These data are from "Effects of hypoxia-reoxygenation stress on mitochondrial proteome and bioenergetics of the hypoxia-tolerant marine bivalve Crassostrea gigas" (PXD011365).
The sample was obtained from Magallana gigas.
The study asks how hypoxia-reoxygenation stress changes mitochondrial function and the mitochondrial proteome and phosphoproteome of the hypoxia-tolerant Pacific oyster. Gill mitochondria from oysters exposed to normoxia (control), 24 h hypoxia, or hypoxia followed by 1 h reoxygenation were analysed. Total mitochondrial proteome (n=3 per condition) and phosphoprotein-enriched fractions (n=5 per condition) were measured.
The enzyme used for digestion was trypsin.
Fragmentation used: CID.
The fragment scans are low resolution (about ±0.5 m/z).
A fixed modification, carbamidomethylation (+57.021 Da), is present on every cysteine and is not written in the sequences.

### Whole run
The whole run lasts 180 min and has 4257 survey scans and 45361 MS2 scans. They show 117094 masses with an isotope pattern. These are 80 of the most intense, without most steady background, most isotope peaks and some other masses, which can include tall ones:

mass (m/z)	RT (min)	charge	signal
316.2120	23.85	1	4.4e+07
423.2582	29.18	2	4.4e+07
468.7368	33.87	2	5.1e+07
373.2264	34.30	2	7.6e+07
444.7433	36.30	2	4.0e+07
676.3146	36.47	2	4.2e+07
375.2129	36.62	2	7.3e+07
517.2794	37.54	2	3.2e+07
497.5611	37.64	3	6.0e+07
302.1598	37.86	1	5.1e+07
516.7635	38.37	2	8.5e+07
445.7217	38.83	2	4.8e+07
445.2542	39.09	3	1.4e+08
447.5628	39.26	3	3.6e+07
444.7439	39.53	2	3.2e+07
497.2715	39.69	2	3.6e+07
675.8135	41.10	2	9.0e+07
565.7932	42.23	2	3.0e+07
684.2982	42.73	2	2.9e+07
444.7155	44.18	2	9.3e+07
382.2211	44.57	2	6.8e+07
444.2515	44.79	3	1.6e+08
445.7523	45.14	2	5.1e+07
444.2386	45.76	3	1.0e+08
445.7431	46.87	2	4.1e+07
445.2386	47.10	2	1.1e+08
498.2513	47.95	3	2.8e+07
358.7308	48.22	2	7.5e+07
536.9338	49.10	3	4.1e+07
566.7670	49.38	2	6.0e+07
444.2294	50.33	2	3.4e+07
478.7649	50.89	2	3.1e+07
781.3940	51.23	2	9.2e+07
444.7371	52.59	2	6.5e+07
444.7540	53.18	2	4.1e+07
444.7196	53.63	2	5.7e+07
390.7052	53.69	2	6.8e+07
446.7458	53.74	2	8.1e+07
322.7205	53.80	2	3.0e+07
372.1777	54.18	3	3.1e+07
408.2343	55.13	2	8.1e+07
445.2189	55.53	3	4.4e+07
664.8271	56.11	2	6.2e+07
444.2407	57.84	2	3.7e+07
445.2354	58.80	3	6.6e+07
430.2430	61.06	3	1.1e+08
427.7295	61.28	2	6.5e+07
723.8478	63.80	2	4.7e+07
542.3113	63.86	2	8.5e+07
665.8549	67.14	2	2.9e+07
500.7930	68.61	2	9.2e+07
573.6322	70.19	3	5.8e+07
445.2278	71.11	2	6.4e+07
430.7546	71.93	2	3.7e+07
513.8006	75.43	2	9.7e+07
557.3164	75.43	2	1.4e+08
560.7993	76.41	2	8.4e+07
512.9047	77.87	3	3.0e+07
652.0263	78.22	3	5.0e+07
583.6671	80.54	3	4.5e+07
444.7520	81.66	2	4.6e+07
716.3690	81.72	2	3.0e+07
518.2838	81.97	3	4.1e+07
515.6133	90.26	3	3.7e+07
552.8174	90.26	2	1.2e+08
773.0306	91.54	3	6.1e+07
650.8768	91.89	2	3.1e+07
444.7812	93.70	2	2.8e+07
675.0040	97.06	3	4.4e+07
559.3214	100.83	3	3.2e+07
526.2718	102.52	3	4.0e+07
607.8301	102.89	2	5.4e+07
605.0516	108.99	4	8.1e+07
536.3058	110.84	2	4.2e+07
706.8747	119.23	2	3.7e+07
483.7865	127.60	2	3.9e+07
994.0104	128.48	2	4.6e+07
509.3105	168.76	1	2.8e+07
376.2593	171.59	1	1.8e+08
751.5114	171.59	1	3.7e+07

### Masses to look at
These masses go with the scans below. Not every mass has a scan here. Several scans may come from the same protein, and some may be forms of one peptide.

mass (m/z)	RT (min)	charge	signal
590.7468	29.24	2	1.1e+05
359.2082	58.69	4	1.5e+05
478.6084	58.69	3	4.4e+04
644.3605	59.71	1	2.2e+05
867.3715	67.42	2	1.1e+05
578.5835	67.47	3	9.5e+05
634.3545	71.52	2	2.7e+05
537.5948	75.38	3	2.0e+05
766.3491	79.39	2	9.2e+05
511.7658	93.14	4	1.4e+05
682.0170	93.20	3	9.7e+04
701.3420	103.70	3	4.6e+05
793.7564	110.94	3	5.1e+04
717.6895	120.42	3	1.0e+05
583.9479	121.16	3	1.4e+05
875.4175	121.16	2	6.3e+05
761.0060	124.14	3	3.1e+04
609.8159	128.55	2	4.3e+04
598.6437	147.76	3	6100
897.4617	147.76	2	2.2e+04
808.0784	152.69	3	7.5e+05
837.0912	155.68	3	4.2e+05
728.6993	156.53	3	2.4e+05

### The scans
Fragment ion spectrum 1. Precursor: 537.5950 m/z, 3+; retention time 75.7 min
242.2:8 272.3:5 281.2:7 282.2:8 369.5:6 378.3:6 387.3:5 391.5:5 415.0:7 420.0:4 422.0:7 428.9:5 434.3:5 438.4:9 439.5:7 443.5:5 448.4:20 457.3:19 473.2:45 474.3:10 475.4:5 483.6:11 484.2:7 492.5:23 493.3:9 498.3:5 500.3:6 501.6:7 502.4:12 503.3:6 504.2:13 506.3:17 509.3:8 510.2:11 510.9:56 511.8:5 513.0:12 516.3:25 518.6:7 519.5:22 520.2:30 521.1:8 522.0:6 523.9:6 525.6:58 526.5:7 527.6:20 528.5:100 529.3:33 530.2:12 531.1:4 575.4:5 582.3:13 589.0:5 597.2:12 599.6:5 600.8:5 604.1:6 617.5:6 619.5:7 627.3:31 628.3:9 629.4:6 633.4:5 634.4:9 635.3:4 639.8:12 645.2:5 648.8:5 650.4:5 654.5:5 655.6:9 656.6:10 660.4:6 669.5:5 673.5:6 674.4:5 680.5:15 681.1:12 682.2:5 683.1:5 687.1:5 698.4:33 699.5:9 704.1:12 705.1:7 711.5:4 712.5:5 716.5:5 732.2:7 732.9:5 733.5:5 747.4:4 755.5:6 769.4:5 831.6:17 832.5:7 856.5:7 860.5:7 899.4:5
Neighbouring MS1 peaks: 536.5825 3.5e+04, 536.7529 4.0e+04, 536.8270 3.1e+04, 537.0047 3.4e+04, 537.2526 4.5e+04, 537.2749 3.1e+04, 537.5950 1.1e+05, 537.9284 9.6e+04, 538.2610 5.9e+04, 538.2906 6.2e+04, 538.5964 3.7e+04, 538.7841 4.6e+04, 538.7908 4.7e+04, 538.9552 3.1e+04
Sequences that fit:
  WKPDLDSAASEYTK (highly likely)
Interpreted peaks: b8-H2O^2 at 448.4; b8^2 at 457.3; b4-H2O at 509.3; b4-NH3 at 510.2; y5 at 627.3; y5 iso1 at 628.3; y6 at 698.4; y6 iso1 at 699.5; b6 at 755.5; y7 at 769.4; y8 at 856.5

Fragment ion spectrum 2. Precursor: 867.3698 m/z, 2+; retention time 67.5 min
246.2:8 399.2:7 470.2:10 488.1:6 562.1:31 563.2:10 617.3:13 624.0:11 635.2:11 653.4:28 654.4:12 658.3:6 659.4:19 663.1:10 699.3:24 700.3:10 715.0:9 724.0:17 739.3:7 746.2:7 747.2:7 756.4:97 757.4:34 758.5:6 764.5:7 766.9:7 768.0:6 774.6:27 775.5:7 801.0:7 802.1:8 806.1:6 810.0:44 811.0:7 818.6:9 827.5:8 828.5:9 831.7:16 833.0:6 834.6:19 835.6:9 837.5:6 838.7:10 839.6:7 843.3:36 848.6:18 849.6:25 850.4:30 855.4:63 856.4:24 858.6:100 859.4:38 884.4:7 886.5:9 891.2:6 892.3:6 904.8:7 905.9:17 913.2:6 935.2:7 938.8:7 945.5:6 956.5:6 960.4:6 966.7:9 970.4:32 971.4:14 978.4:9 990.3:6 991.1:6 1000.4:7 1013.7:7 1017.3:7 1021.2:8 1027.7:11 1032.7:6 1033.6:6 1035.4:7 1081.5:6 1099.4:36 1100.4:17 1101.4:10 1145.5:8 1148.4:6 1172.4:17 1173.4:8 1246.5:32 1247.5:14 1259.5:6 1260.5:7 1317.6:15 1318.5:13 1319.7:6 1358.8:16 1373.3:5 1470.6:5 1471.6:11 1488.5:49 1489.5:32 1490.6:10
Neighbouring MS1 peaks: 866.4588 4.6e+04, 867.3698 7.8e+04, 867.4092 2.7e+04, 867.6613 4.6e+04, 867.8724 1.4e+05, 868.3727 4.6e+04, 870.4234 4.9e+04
Sequences that fit:
  DATEAFEDVGHSNDAR (almost certain)
Interpreted peaks: y2 at 246.2; b4-H2O at 399.2; b5-H2O at 470.2; b5 at 488.1; y5 at 562.1; y5 iso1 at 563.2; b6-H2O at 617.3; y11^2 at 624.0; b6 at 635.2; y12^2 at 659.4; y6 at 699.3; y6 iso1 at 700.3; y13^2 at 724.0; y7-NH3 at 739.3; b7-H2O at 746.2; y7 at 756.4; y7 iso1 at 757.4; y14^2 at 774.6; y15^2 at 810.0; y8 at 855.4; y8 iso1 at 856.4; precursor-H2O^2 at 858.6; b9-H2O at 960.4; y9 at 970.4; y9 iso1 at 971.4; b9 at 978.4; b10-H2O at 1017.3; b10 at 1035.4; y10-H2O at 1081.5; y10 at 1099.4; y10 iso1 at 1100.4; b11 at 1172.4; b11 iso1 at 1173.4; y11 at 1246.5; y11 iso1 at 1247.5; b12 at 1259.5; y12 at 1317.6; y12 iso1 at 1318.5; b14-H2O at 1470.6; b14-NH3 at 1471.6; b14 at 1488.5; b14 iso1 at 1489.5

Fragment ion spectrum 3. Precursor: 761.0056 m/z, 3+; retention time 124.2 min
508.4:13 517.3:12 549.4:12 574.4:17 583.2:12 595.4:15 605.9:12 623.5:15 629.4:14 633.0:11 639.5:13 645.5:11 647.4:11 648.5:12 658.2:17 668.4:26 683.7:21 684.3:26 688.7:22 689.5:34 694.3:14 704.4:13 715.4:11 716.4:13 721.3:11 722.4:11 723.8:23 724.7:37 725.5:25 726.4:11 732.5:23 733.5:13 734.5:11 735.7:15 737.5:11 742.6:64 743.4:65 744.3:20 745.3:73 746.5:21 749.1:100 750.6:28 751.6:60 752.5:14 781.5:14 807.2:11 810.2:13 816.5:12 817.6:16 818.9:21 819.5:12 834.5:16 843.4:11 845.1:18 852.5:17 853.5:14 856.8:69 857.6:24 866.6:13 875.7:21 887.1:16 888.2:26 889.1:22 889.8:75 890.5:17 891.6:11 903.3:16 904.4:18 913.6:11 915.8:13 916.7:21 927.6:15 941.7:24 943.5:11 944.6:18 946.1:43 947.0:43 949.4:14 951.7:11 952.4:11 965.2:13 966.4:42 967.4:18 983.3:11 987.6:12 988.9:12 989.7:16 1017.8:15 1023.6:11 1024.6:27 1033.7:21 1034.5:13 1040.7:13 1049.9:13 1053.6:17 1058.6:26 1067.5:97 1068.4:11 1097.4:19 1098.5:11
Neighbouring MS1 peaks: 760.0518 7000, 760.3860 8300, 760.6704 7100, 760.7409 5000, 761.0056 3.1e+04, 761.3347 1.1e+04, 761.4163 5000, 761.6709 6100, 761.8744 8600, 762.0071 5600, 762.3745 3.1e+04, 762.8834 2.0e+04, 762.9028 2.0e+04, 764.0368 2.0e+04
Sequences that fit:
  EAMKDCFTSLMNQESDFVK picked at isotope +1 (almost certain)
Interpreted peaks: y4 at 508.4; y9^2 at 549.4; y5 at 595.4; y10^2 at 605.9; b14^2 at 843.4; y7 at 852.5; b15^2 at 887.1; b16^2 at 944.6; y8 at 966.4; y8 iso1 at 967.4; b8 at 983.3; y17^2 at 1040.7; b18^2 at 1067.5; y9 at 1097.4; y9 iso1 at 1098.5

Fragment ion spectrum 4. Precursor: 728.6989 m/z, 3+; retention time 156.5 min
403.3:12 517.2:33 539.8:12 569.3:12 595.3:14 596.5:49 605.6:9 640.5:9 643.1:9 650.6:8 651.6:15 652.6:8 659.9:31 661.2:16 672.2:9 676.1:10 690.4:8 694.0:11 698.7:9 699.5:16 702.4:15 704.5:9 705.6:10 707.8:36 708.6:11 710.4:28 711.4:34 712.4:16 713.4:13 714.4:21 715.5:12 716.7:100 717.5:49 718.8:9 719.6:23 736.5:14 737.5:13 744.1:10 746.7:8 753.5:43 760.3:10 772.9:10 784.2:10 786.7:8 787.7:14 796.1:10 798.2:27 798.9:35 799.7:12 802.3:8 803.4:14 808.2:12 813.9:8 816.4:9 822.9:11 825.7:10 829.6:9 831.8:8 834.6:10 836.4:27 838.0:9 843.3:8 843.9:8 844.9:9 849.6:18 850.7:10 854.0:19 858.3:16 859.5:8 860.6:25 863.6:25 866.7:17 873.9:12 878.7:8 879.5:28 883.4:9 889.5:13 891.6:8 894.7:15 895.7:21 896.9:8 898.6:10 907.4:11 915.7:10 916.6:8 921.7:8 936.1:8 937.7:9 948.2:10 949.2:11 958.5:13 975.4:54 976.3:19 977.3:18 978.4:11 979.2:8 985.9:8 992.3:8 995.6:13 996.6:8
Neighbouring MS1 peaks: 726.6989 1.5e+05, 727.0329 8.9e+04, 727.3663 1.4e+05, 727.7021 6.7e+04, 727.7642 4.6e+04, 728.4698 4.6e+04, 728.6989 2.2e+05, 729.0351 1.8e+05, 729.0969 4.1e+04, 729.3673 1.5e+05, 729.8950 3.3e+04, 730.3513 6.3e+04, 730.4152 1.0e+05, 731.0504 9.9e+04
Sequences that fit:
  VNNLQAIIETIDDDLNNNR (almost certain)
Interpreted peaks: y3 at 403.3; y4 at 517.2; b5 at 569.3; y10^2 at 595.3; b11-H2O^2 at 596.5; b6 at 640.5; y11^2 at 659.9; b13-H2O^2 at 711.4; y12^2 at 716.7; b7 at 753.5; y13^2 at 772.9; b15^2 at 834.6; b16^2 at 891.6; y8 at 975.4; y8 iso1 at 976.3; y17^2 at 985.9; b9 at 995.6; b9 iso1 at 996.6

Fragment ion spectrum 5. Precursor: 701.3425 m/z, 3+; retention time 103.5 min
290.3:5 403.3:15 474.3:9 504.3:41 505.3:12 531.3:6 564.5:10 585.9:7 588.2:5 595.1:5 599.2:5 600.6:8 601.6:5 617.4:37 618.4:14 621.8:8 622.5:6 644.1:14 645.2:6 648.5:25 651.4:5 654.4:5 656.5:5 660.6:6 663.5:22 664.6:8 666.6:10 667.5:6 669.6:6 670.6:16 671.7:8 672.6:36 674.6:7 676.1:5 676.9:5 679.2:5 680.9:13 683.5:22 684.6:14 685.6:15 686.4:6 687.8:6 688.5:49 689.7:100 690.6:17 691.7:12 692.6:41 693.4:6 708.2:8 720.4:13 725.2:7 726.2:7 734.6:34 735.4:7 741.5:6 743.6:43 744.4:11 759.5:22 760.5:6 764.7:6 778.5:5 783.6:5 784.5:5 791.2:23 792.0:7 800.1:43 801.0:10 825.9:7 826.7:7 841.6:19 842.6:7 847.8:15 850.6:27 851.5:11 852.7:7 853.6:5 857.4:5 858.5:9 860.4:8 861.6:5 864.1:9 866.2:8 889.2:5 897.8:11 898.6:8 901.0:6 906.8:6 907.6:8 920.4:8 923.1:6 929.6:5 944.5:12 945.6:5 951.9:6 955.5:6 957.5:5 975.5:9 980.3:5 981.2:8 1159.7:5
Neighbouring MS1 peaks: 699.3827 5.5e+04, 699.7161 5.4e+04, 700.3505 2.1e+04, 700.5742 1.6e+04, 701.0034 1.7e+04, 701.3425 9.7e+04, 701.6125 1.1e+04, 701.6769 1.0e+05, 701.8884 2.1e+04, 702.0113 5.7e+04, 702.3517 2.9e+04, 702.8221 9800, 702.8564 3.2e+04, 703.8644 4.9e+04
Sequences that fit:
  AADLFHQN[Deamidated]GTADTAALTLDR (highly likely)
  AADLFHQ[Deamidated]NGTADTAALTLDR (less likely)
Localization is not certain.
Interpreted peaks (top candidate): y2 at 290.3; y3 at 403.3; y4 at 504.3; y4 iso1 at 505.3; b11^2 at 564.5; y5 at 617.4; y5 iso1 at 618.4; b12^2 at 621.8; b13-H2O^2 at 663.5; b13^2 at 672.6; y6 at 688.5; b15-H2O^2 at 734.6; b15^2 at 743.6; y7 at 759.5; y7 iso1 at 760.5; b16-H2O^2 at 791.2; b16^2 at 800.1; b17-H2O^2 at 841.6; b17^2 at 850.6; y8 at 860.4; y8 iso1 at 861.6; y17^2 at 923.1; y9-H2O at 957.5; y9 at 975.5

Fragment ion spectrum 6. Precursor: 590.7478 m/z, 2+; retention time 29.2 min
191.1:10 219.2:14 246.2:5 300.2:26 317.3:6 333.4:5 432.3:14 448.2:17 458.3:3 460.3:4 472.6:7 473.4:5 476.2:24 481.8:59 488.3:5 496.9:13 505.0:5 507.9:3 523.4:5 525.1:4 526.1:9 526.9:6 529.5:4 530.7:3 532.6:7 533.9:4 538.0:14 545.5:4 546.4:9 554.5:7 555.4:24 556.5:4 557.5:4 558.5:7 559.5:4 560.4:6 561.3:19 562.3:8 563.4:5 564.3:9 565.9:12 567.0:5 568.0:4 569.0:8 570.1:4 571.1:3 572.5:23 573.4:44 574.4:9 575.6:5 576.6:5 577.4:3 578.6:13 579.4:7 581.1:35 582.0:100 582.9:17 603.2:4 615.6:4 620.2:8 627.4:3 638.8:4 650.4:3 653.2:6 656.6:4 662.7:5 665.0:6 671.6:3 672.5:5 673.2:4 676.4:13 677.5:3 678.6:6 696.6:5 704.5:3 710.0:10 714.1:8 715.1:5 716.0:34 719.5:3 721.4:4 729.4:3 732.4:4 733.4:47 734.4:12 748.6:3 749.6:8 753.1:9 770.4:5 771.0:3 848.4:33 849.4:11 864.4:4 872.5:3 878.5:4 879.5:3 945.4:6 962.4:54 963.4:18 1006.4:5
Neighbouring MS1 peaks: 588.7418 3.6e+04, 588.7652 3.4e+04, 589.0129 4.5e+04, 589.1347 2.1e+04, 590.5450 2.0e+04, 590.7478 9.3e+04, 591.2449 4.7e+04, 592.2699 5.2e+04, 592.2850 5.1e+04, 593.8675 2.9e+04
Sequences that fit:
  AFNDGDEDAAR (almost certain)
Interpreted peaks: a2 at 191.1; b2 at 219.2; y2 at 246.2; y3-NH3 at 300.2; y3 at 317.3; b3 at 333.4; y4 at 432.3; b4 at 448.2; y9^2 at 481.8; b5-NH3 at 488.3; y10-H2O^2 at 546.4; y10^2 at 555.4; y5 at 561.3; y5 iso1 at 562.3; precursor-H2O^2 at 582.0; b6 at 620.2; y6 at 676.4; y6 iso1 at 677.5; b7-NH3 at 732.4; y7 at 733.4; y7 iso1 at 734.4; y8 at 848.4; y8 iso1 at 849.4; b8 at 864.4; y9-NH3 at 945.4; y9 at 962.4; y9 iso1 at 963.4; b10 at 1006.4

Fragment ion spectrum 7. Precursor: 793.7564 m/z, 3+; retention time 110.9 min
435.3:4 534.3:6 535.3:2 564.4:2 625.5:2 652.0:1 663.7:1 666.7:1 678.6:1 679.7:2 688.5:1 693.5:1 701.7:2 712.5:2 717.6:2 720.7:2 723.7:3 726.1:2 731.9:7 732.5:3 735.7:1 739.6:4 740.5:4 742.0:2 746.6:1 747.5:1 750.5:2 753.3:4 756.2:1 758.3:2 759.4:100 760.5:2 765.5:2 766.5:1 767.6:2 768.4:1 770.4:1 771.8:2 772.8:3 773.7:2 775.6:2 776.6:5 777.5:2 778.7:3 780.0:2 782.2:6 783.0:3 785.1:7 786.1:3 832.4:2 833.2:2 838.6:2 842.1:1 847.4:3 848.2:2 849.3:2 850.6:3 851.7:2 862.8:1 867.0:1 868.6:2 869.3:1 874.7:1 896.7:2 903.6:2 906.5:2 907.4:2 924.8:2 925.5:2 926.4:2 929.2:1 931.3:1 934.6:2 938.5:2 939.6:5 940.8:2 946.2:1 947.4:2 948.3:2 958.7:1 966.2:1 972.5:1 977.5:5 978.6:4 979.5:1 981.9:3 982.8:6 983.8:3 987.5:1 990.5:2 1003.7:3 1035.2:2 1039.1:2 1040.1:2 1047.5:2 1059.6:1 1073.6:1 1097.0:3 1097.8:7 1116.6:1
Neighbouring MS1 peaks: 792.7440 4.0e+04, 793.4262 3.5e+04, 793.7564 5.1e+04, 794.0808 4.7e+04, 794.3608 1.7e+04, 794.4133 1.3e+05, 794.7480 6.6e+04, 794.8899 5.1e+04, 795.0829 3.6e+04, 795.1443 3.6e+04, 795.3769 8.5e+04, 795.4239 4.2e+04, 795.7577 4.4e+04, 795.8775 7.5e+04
Sequences that fit:
  SVTENGVTITTFSPPIRDFAVK (about even)
Interpreted peaks: no assignments

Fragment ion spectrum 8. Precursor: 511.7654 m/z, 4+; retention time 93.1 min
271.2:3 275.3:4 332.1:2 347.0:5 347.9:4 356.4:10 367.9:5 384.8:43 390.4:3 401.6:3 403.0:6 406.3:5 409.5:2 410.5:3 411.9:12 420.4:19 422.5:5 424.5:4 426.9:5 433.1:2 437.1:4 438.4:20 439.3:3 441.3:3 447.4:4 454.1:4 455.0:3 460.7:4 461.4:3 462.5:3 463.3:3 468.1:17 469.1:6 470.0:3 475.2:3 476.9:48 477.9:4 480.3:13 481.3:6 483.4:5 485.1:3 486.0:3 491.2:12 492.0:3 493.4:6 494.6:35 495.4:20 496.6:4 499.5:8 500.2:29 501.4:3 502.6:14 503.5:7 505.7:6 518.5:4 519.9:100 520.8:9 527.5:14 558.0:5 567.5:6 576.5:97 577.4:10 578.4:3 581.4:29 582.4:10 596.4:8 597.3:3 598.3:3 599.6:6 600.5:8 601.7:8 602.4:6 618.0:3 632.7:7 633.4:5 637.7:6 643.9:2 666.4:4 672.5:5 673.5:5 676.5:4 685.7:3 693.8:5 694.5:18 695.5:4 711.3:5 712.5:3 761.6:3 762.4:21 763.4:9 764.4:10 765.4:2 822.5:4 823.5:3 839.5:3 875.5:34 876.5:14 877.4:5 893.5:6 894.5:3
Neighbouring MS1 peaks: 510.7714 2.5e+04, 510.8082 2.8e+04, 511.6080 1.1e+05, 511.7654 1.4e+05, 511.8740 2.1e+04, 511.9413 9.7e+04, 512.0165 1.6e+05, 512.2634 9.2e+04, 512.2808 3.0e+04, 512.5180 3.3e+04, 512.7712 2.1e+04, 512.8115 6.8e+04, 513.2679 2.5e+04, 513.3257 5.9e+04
Sequences that fit:
  ELMKDYLIGELHPDDKK (almost certain)
Interpreted peaks: y2 at 275.3; y10^3 at 384.8; y12^3 at 476.9; y8^2 at 491.2; y9^2 at 519.9; y10^2 at 576.5; y5 at 602.4; b6-H2O at 762.4; b6-H2O iso1 at 763.4; b7-H2O at 875.5; b7-H2O iso1 at 876.5; b7 at 893.5; b7 iso1 at 894.5

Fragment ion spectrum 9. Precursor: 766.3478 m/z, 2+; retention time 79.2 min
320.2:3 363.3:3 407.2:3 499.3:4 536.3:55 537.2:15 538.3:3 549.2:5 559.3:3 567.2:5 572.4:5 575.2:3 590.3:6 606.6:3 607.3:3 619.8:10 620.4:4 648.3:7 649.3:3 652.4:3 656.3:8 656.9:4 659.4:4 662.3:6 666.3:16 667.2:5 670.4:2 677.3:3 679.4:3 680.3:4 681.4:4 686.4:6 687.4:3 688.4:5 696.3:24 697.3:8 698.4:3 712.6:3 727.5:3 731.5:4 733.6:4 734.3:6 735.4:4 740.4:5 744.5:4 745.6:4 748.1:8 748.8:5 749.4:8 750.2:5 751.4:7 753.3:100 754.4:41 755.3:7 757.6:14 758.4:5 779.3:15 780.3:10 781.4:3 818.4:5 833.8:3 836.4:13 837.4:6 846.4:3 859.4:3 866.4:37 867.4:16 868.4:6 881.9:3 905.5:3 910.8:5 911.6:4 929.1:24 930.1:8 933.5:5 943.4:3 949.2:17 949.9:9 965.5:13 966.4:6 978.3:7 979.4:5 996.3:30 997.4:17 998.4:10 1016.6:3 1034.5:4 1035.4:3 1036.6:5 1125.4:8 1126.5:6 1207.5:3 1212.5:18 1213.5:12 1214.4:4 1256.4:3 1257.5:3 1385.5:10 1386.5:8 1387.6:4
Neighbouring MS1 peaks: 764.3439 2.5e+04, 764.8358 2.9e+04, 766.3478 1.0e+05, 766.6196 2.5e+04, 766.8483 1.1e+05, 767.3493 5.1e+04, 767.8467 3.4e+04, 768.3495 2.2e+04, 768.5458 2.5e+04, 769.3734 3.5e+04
Sequences that fit:
  GYVSCVLGCPYEK (almost certain)
Interpreted peaks: b3 at 320.2; b4 at 407.2; y4 at 536.3; y4 iso1 at 537.2; b5-H2O at 549.2; b5 at 567.2; b6-H2O at 648.3; b6-H2O iso1 at 649.3; y11^2 at 656.3; b6 at 666.3; b6 iso1 at 667.2; y5 at 696.3; y5 iso1 at 697.3; y6 at 753.3; y6 iso1 at 754.4; precursor-H2O^2 at 757.6; b7 at 779.3; b7 iso1 at 780.3; b8-H2O at 818.4; b8 at 836.4; b8 iso1 at 837.4; y7 at 866.4; y7 iso1 at 867.4; y8 at 965.5; y8 iso1 at 966.4; b9-H2O at 978.3; b9-H2O iso1 at 979.4; b9 at 996.3; b9 iso1 at 997.4; y9 at 1125.4; y9 iso1 at 1126.5; y10 at 1212.5; y10 iso1 at 1213.5; b11 at 1256.4; b11 iso1 at 1257.5; b12 at 1385.5; b12 iso1 at 1386.5

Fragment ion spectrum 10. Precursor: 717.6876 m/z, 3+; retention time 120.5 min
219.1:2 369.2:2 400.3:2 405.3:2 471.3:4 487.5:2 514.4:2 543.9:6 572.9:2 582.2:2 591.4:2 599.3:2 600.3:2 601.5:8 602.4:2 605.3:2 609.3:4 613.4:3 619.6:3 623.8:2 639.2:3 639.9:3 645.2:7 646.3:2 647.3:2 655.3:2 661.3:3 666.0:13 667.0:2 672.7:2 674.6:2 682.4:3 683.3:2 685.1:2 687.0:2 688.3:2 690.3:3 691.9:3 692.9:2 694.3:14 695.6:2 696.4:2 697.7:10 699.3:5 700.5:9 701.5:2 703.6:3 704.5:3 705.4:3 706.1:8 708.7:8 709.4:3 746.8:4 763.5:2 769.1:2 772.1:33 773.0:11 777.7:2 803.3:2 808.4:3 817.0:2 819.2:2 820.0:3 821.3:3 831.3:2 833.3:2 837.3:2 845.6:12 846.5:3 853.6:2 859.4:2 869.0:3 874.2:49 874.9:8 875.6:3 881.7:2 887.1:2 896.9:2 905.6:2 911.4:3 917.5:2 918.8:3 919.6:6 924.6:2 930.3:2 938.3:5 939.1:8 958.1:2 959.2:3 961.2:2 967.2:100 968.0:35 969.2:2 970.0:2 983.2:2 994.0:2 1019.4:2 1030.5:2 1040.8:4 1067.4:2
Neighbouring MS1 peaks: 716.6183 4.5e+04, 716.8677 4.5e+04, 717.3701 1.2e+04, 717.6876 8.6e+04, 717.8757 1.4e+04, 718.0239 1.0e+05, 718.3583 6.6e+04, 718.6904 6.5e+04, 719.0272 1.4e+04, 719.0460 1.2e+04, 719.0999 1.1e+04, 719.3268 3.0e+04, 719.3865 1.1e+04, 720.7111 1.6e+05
Sequences that fit:
  AFGEGFIVEDLNEMKAPQR (almost certain)
Interpreted peaks: b2 at 219.1; y4 at 471.3; y9^2 at 543.9; y10^2 at 601.5; b6 at 609.3; y11^2 at 666.0; y18^3 or a7 at 694.3; y13^2 at 772.1; b8 at 821.3; y14^2 at 845.6; y7 at 859.4; y15^2 at 874.2; y17^2 at 967.2

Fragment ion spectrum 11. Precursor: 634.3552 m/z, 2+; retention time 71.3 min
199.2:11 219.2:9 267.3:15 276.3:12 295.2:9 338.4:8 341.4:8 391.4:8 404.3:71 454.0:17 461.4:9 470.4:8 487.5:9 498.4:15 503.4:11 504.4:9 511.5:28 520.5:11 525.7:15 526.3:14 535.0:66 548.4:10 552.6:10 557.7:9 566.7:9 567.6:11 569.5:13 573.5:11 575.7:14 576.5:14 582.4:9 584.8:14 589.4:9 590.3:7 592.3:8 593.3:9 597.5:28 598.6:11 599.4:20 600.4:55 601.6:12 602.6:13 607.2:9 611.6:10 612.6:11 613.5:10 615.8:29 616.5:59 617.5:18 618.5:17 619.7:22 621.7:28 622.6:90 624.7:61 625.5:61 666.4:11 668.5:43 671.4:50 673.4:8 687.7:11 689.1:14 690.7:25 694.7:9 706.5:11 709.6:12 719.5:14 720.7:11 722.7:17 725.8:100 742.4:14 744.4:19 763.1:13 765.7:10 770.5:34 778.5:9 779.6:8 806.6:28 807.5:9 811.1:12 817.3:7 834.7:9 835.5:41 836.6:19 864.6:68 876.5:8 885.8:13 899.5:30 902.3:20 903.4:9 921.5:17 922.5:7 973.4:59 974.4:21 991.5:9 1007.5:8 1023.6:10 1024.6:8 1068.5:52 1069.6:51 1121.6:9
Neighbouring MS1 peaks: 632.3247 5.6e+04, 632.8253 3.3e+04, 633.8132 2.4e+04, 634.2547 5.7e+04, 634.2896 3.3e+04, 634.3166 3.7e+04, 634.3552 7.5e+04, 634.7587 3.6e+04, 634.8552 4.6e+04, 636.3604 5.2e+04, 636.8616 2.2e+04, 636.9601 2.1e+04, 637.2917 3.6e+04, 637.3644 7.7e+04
Sequences that fit:
  VVGLEVAPVPCK (almost certain)
Interpreted peaks: b2 at 199.2; a4 at 341.4; y3 at 404.3; a5 at 470.4; b5 at 498.4; y4 at 503.4; b6 at 597.5; b6 iso1 at 598.6; y5 at 600.4; y5 iso1 at 601.6; precursor-H2O^2 at 625.5; b7 at 668.5; y6 at 671.4; y7 at 770.5; b9 at 864.6; y8 at 899.5; b11 at 1121.6

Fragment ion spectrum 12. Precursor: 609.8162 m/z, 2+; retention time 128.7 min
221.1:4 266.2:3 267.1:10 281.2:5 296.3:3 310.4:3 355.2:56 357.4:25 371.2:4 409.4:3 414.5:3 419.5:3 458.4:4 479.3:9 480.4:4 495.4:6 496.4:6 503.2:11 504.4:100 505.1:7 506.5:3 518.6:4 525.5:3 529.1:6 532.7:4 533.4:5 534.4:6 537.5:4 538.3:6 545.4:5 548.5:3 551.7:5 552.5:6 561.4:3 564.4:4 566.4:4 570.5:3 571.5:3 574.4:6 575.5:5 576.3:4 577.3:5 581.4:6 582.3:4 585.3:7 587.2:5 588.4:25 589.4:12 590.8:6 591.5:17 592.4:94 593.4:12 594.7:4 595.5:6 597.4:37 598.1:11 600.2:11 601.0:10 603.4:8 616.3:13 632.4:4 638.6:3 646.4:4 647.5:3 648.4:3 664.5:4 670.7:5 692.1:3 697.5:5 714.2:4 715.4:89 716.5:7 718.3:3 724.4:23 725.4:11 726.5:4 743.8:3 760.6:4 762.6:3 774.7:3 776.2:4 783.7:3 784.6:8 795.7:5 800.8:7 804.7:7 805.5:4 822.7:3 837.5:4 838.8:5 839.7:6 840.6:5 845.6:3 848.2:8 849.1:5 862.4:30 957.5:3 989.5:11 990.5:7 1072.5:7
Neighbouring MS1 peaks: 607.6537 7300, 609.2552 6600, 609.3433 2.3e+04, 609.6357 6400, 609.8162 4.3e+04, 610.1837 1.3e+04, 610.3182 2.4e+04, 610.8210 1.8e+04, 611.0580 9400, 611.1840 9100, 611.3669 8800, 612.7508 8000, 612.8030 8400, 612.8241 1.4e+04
Sequences that fit:
  [Acetyl]-SEDELVFPLK (almost certain)
Interpreted peaks: y3 at 357.4; b4 at 503.2; y4 at 504.4; y5 at 603.4; b5 at 616.3; b6 at 715.4; y7 at 845.6; b7 at 862.4

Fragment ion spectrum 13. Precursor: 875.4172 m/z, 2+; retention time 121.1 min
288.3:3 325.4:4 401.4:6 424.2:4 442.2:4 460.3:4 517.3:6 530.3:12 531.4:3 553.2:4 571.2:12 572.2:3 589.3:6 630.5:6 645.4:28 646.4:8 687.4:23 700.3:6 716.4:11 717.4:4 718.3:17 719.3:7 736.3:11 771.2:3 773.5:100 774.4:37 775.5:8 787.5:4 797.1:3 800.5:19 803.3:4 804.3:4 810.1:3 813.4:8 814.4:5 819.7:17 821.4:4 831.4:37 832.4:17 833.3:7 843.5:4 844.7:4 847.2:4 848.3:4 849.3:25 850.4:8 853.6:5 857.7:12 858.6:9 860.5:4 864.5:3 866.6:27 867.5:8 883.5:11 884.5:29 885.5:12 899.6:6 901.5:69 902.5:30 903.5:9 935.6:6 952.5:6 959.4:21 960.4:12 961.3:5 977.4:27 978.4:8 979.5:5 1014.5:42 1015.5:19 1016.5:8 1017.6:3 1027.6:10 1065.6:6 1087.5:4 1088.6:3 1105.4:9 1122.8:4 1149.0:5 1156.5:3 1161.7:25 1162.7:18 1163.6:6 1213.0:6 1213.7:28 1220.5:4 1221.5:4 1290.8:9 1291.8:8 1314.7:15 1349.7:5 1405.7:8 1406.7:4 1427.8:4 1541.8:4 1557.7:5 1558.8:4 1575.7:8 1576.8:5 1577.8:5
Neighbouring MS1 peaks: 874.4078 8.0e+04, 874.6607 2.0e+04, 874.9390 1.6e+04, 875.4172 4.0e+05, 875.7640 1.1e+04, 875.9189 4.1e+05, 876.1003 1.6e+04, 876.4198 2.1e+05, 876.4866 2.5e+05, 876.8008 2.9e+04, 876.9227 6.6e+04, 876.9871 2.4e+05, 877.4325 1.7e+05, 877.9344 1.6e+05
Sequences that fit:
  GTGEDEFIQGADELIR (almost certain)
Interpreted peaks: y2 at 288.3; y3 at 401.4; b5 at 460.3; y4 at 530.3; y4 iso1 at 531.4; b6-H2O at 571.2; b6-H2O iso1 at 572.2; b6 at 589.3; y5 at 645.4; y5 iso1 at 646.4; y6 at 716.4; y6 iso1 at 717.4; b7-H2O at 718.3; b7 at 736.3; y7 at 773.5; y7 iso1 at 774.4; a8 at 821.4; b8-H2O at 831.4; b8-H2O iso1 at 832.4; b8 at 849.3; b8 iso1 at 850.4; precursor-H2O^2 at 866.6; y8-H2O at 883.5; y8-NH3 at 884.5; y8-NH3 iso1 at 885.5; y8 at 901.5; y8 iso1 at 902.5; b9-H2O at 959.4; b9 at 977.4; b9 iso1 at 978.4; y9 at 1014.5; y9 iso1 at 1015.5; b11-H2O at 1087.5; b11 at 1105.4; y10 at 1161.7; y10 iso1 at 1162.7; b12 at 1220.5; b12 iso1 at 1221.5; y11 at 1290.8; y11 iso1 at 1291.8; b13 at 1349.7; y12 at 1405.7; y12 iso1 at 1406.7; b15-H2O at 1557.7; b15 at 1575.7; b15 iso1 at 1576.8

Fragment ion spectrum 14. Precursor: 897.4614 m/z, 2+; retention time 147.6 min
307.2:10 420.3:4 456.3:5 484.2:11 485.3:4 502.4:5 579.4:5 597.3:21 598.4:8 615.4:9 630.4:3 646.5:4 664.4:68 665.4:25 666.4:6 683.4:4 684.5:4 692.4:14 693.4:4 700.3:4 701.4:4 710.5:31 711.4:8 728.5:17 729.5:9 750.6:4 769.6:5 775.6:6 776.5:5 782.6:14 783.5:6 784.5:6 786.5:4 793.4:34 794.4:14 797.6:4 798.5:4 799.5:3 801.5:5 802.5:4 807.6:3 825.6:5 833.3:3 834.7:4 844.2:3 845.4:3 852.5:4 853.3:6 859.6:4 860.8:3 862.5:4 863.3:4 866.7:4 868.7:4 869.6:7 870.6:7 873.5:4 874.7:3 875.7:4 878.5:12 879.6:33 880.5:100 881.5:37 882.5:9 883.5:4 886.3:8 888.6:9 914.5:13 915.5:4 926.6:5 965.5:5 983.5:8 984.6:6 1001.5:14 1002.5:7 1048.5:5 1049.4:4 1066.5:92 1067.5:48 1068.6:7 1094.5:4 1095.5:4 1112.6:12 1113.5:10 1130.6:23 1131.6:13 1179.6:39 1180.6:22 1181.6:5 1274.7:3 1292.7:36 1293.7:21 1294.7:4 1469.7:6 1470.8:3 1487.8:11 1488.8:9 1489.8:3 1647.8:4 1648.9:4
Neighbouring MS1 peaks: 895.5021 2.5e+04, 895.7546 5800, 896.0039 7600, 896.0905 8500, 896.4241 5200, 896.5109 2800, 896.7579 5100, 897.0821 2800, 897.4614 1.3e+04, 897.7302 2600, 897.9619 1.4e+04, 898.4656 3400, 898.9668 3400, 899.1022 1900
Sequences that fit:
  ETTGILLWSEPFICK (almost certain)
Interpreted peaks: y2 at 307.2; y3 at 420.3; b5-H2O at 484.2; b5 at 502.4; b6-H2O at 597.3; b6-H2O iso1 at 598.4; b6 at 615.4; y5 at 664.4; y5 iso1 at 665.4; b7-H2O at 710.5; b7-H2O iso1 at 711.4; b7 at 728.5; b7 iso1 at 729.5; y13^2 at 782.6; y6 at 793.4; y6 iso1 at 794.4; y7-H2O at 862.5; y7 at 880.5; y7 iso1 at 881.5; precursor-H2O^2 at 888.6; b8 at 914.5; b8 iso1 at 915.5; b9-H2O at 983.5; b9-H2O iso1 at 984.6; b9 at 1001.5; b9 iso1 at 1002.5; y8-H2O at 1048.5; y8 at 1066.5; y8 iso1 at 1067.5; b10-H2O at 1112.6; b10-H2O iso1 at 1113.5; b10 at 1130.6; b10 iso1 at 1131.6; y9 at 1179.6; y9 iso1 at 1180.6; y10-H2O at 1274.7; y10 at 1292.7; y10 iso1 at 1293.7; b13-H2O at 1469.7; b13-H2O iso1 at 1470.8; b13 at 1487.8; b13 iso1 at 1488.8

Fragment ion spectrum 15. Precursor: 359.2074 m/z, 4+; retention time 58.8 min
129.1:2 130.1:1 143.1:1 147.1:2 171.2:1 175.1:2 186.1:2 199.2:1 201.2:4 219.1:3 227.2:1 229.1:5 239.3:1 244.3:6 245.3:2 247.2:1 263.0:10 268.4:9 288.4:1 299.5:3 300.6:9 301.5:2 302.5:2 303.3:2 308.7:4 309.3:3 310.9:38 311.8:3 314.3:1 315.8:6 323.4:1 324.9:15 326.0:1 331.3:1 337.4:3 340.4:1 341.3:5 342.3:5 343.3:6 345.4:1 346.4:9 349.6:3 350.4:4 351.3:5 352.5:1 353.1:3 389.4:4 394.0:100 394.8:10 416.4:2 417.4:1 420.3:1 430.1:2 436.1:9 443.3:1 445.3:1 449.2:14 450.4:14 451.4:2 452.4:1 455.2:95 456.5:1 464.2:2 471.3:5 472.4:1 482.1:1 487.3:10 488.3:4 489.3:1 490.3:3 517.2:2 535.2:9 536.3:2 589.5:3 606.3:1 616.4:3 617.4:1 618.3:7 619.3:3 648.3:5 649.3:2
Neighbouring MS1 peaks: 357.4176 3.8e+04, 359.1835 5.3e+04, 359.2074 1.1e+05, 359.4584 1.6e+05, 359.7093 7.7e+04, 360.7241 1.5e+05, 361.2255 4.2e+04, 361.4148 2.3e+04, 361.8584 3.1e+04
Sequences that fit:
  AGKYDLAVEALKR (almost certain)
Interpreted peaks: y1 at 175.1; a3 at 229.1; y7^3 at 263.0; b5^2 at 268.4; y8^3 at 300.6; b6^2 at 324.9; y7^2 at 394.0; y11^3 at 436.1; y12^3 at 455.2; y4 at 487.3; y4 iso1 at 488.3; b5-H2O at 517.2; b5 at 535.2; b5 iso1 at 536.3; y10^2 at 589.5; y5 at 616.4; y5 iso1 at 617.4; b6 at 648.3; b6 iso1 at 649.3

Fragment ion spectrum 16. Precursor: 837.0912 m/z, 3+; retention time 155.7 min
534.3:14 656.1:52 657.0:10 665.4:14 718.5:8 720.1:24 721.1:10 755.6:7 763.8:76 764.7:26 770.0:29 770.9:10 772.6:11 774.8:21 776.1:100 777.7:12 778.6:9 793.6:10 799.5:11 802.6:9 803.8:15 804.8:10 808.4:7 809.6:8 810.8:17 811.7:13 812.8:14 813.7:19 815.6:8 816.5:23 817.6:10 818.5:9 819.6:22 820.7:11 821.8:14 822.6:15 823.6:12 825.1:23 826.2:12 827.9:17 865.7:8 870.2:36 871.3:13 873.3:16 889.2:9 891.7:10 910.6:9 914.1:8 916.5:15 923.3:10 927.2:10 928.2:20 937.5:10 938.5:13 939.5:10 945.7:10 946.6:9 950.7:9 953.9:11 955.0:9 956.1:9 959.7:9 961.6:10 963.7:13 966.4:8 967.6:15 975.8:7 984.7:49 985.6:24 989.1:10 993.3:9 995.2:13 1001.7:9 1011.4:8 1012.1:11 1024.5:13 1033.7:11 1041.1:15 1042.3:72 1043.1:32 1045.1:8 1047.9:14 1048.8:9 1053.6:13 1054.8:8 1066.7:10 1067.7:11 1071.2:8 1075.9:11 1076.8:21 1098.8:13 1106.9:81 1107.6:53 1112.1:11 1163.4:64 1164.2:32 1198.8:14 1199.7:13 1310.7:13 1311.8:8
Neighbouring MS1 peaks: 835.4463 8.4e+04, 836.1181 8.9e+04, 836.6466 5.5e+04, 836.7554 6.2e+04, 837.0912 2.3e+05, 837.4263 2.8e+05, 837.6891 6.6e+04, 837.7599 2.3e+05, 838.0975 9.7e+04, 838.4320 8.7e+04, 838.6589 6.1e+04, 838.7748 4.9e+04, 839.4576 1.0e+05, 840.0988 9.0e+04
Sequences that fit:
  LALEDNDNVSKPFQCLMFLVR (almost certain)
Interpreted peaks: y4 at 534.3; y10^2 or b6 at 656.1; y5 at 665.4; y11^2 at 720.1; y12^2 at 763.8; y19^3 at 776.1; y13^2 at 812.8; y14^2 at 870.2; y7 at 938.5; y7 iso1 at 939.5; b9-H2O at 966.4; y16^2 at 984.7; y17^2 at 1042.3; y8 at 1066.7; y18^2 at 1106.9; y19^2 at 1163.4; y20^2 at 1198.8; y10 at 1310.7; y10 iso1 at 1311.8

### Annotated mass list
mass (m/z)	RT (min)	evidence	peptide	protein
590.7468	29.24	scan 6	AFNDGDEDAAR	Gamma-soluble NSF attachment protein (A0A8W8JUG2)
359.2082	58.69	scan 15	AGKYDLAVEALKR	Gamma-soluble NSF attachment protein (A0A8W8JUG2)
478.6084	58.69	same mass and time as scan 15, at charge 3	AGKYDLAVEALKR	Gamma-soluble NSF attachment protein (A0A8W8JUG2)
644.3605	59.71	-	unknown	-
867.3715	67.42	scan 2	DATEAFEDVGHSNDAR	Cytochrome b5 (K1QK18)
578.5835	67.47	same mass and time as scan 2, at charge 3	DATEAFEDVGHSNDAR	Cytochrome b5 (K1QK18)
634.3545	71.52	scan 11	VVGLEVAPVPCK	thiopurine S-methyltransferase (A0A8W8K9T3)
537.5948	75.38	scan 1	WKPDLDSAASEYTK	Gamma-soluble NSF attachment protein (A0A8W8JUG2)
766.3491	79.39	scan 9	GYVSCVLGCPYEK	hydroxymethylglutaryl-CoA lyase (A0A8W8N611)
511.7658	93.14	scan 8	ELMKDYLIGELHPDDKK	Cytochrome b5 (K1QK18)
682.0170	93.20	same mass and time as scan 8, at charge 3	ELMKDYLIGELHPDDKK	Cytochrome b5 (K1QK18)
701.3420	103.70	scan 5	AADLFHQN[Deamidated]GTADTAALTLDR (site uncertain)	Gamma-soluble NSF attachment protein (A0A8W8JUG2)
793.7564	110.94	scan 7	SVTENGVTITTFSPPIRDFAVK (uncertain)	Mannose-6-phosphate isomerase (A0A8W8IL54), if the peptide is right
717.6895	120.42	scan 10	AFGEGFIVEDLNEMKAPQR	thiopurine S-methyltransferase (A0A8W8K9T3)
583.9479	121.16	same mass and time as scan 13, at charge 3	GTGEDEFIQGADELIR	Gamma-soluble NSF attachment protein (A0A8W8JUG2)
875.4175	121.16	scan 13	GTGEDEFIQGADELIR	Gamma-soluble NSF attachment protein (A0A8W8JUG2)
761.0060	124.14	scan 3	EAMKDCFTSLMNQESDFVK picked at isotope +1	Mannose-6-phosphate isomerase (A0A8W8IL54)
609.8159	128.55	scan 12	[Acetyl]-SEDELVFPLK	Mannose-6-phosphate isomerase (A0A8W8IL54)
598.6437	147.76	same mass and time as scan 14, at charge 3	ETTGILLWSEPFICK	GB1/RHD3-type G domain-containing protein (A0A8W8I303)
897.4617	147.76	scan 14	ETTGILLWSEPFICK	GB1/RHD3-type G domain-containing protein (A0A8W8I303)
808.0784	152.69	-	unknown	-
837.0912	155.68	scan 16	LALEDNDNVSKPFQCLMFLVR	GB1/RHD3-type G domain-containing protein (A0A8W8I303)
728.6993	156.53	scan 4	VNNLQAIIETIDDDLNNNR	Doublecortin domain-containing protein (A0A8W8N8K8)

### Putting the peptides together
- Scans 1, 5, 6, 13 and 15: 5 peptides of Gamma-soluble NSF attachment protein (A0A8W8JUG2, Magallana gigas). These scans cover residues 31-44, 105-124, 171-183 and 228-254 of its 315 residues.
- Scans 2 and 8: 2 peptides of Cytochrome b5 (CGI_10015463, K1QK18, Magallana gigas). These scans cover residues 52-84 of its 139 residues.
- Scans 3 and 12: 2 peptides of Mannose-6-phosphate isomerase (A0A8W8IL54, Magallana gigas). These scans cover residues 2-11 and 194-212 of its 425 residues. Scan 7 may belong here too.
- Scans 10 and 11: 2 peptides of thiopurine S-methyltransferase (A0A8W8K9T3, Magallana gigas). These scans cover residues 78-89 and 197-215 of its 232 residues.
- Scans 14 and 16: 2 peptides of GB1/RHD3-type G domain-containing protein (A0A8W8I303, Magallana gigas). These scans cover residues 112-126 and 192-212 of its 544 residues.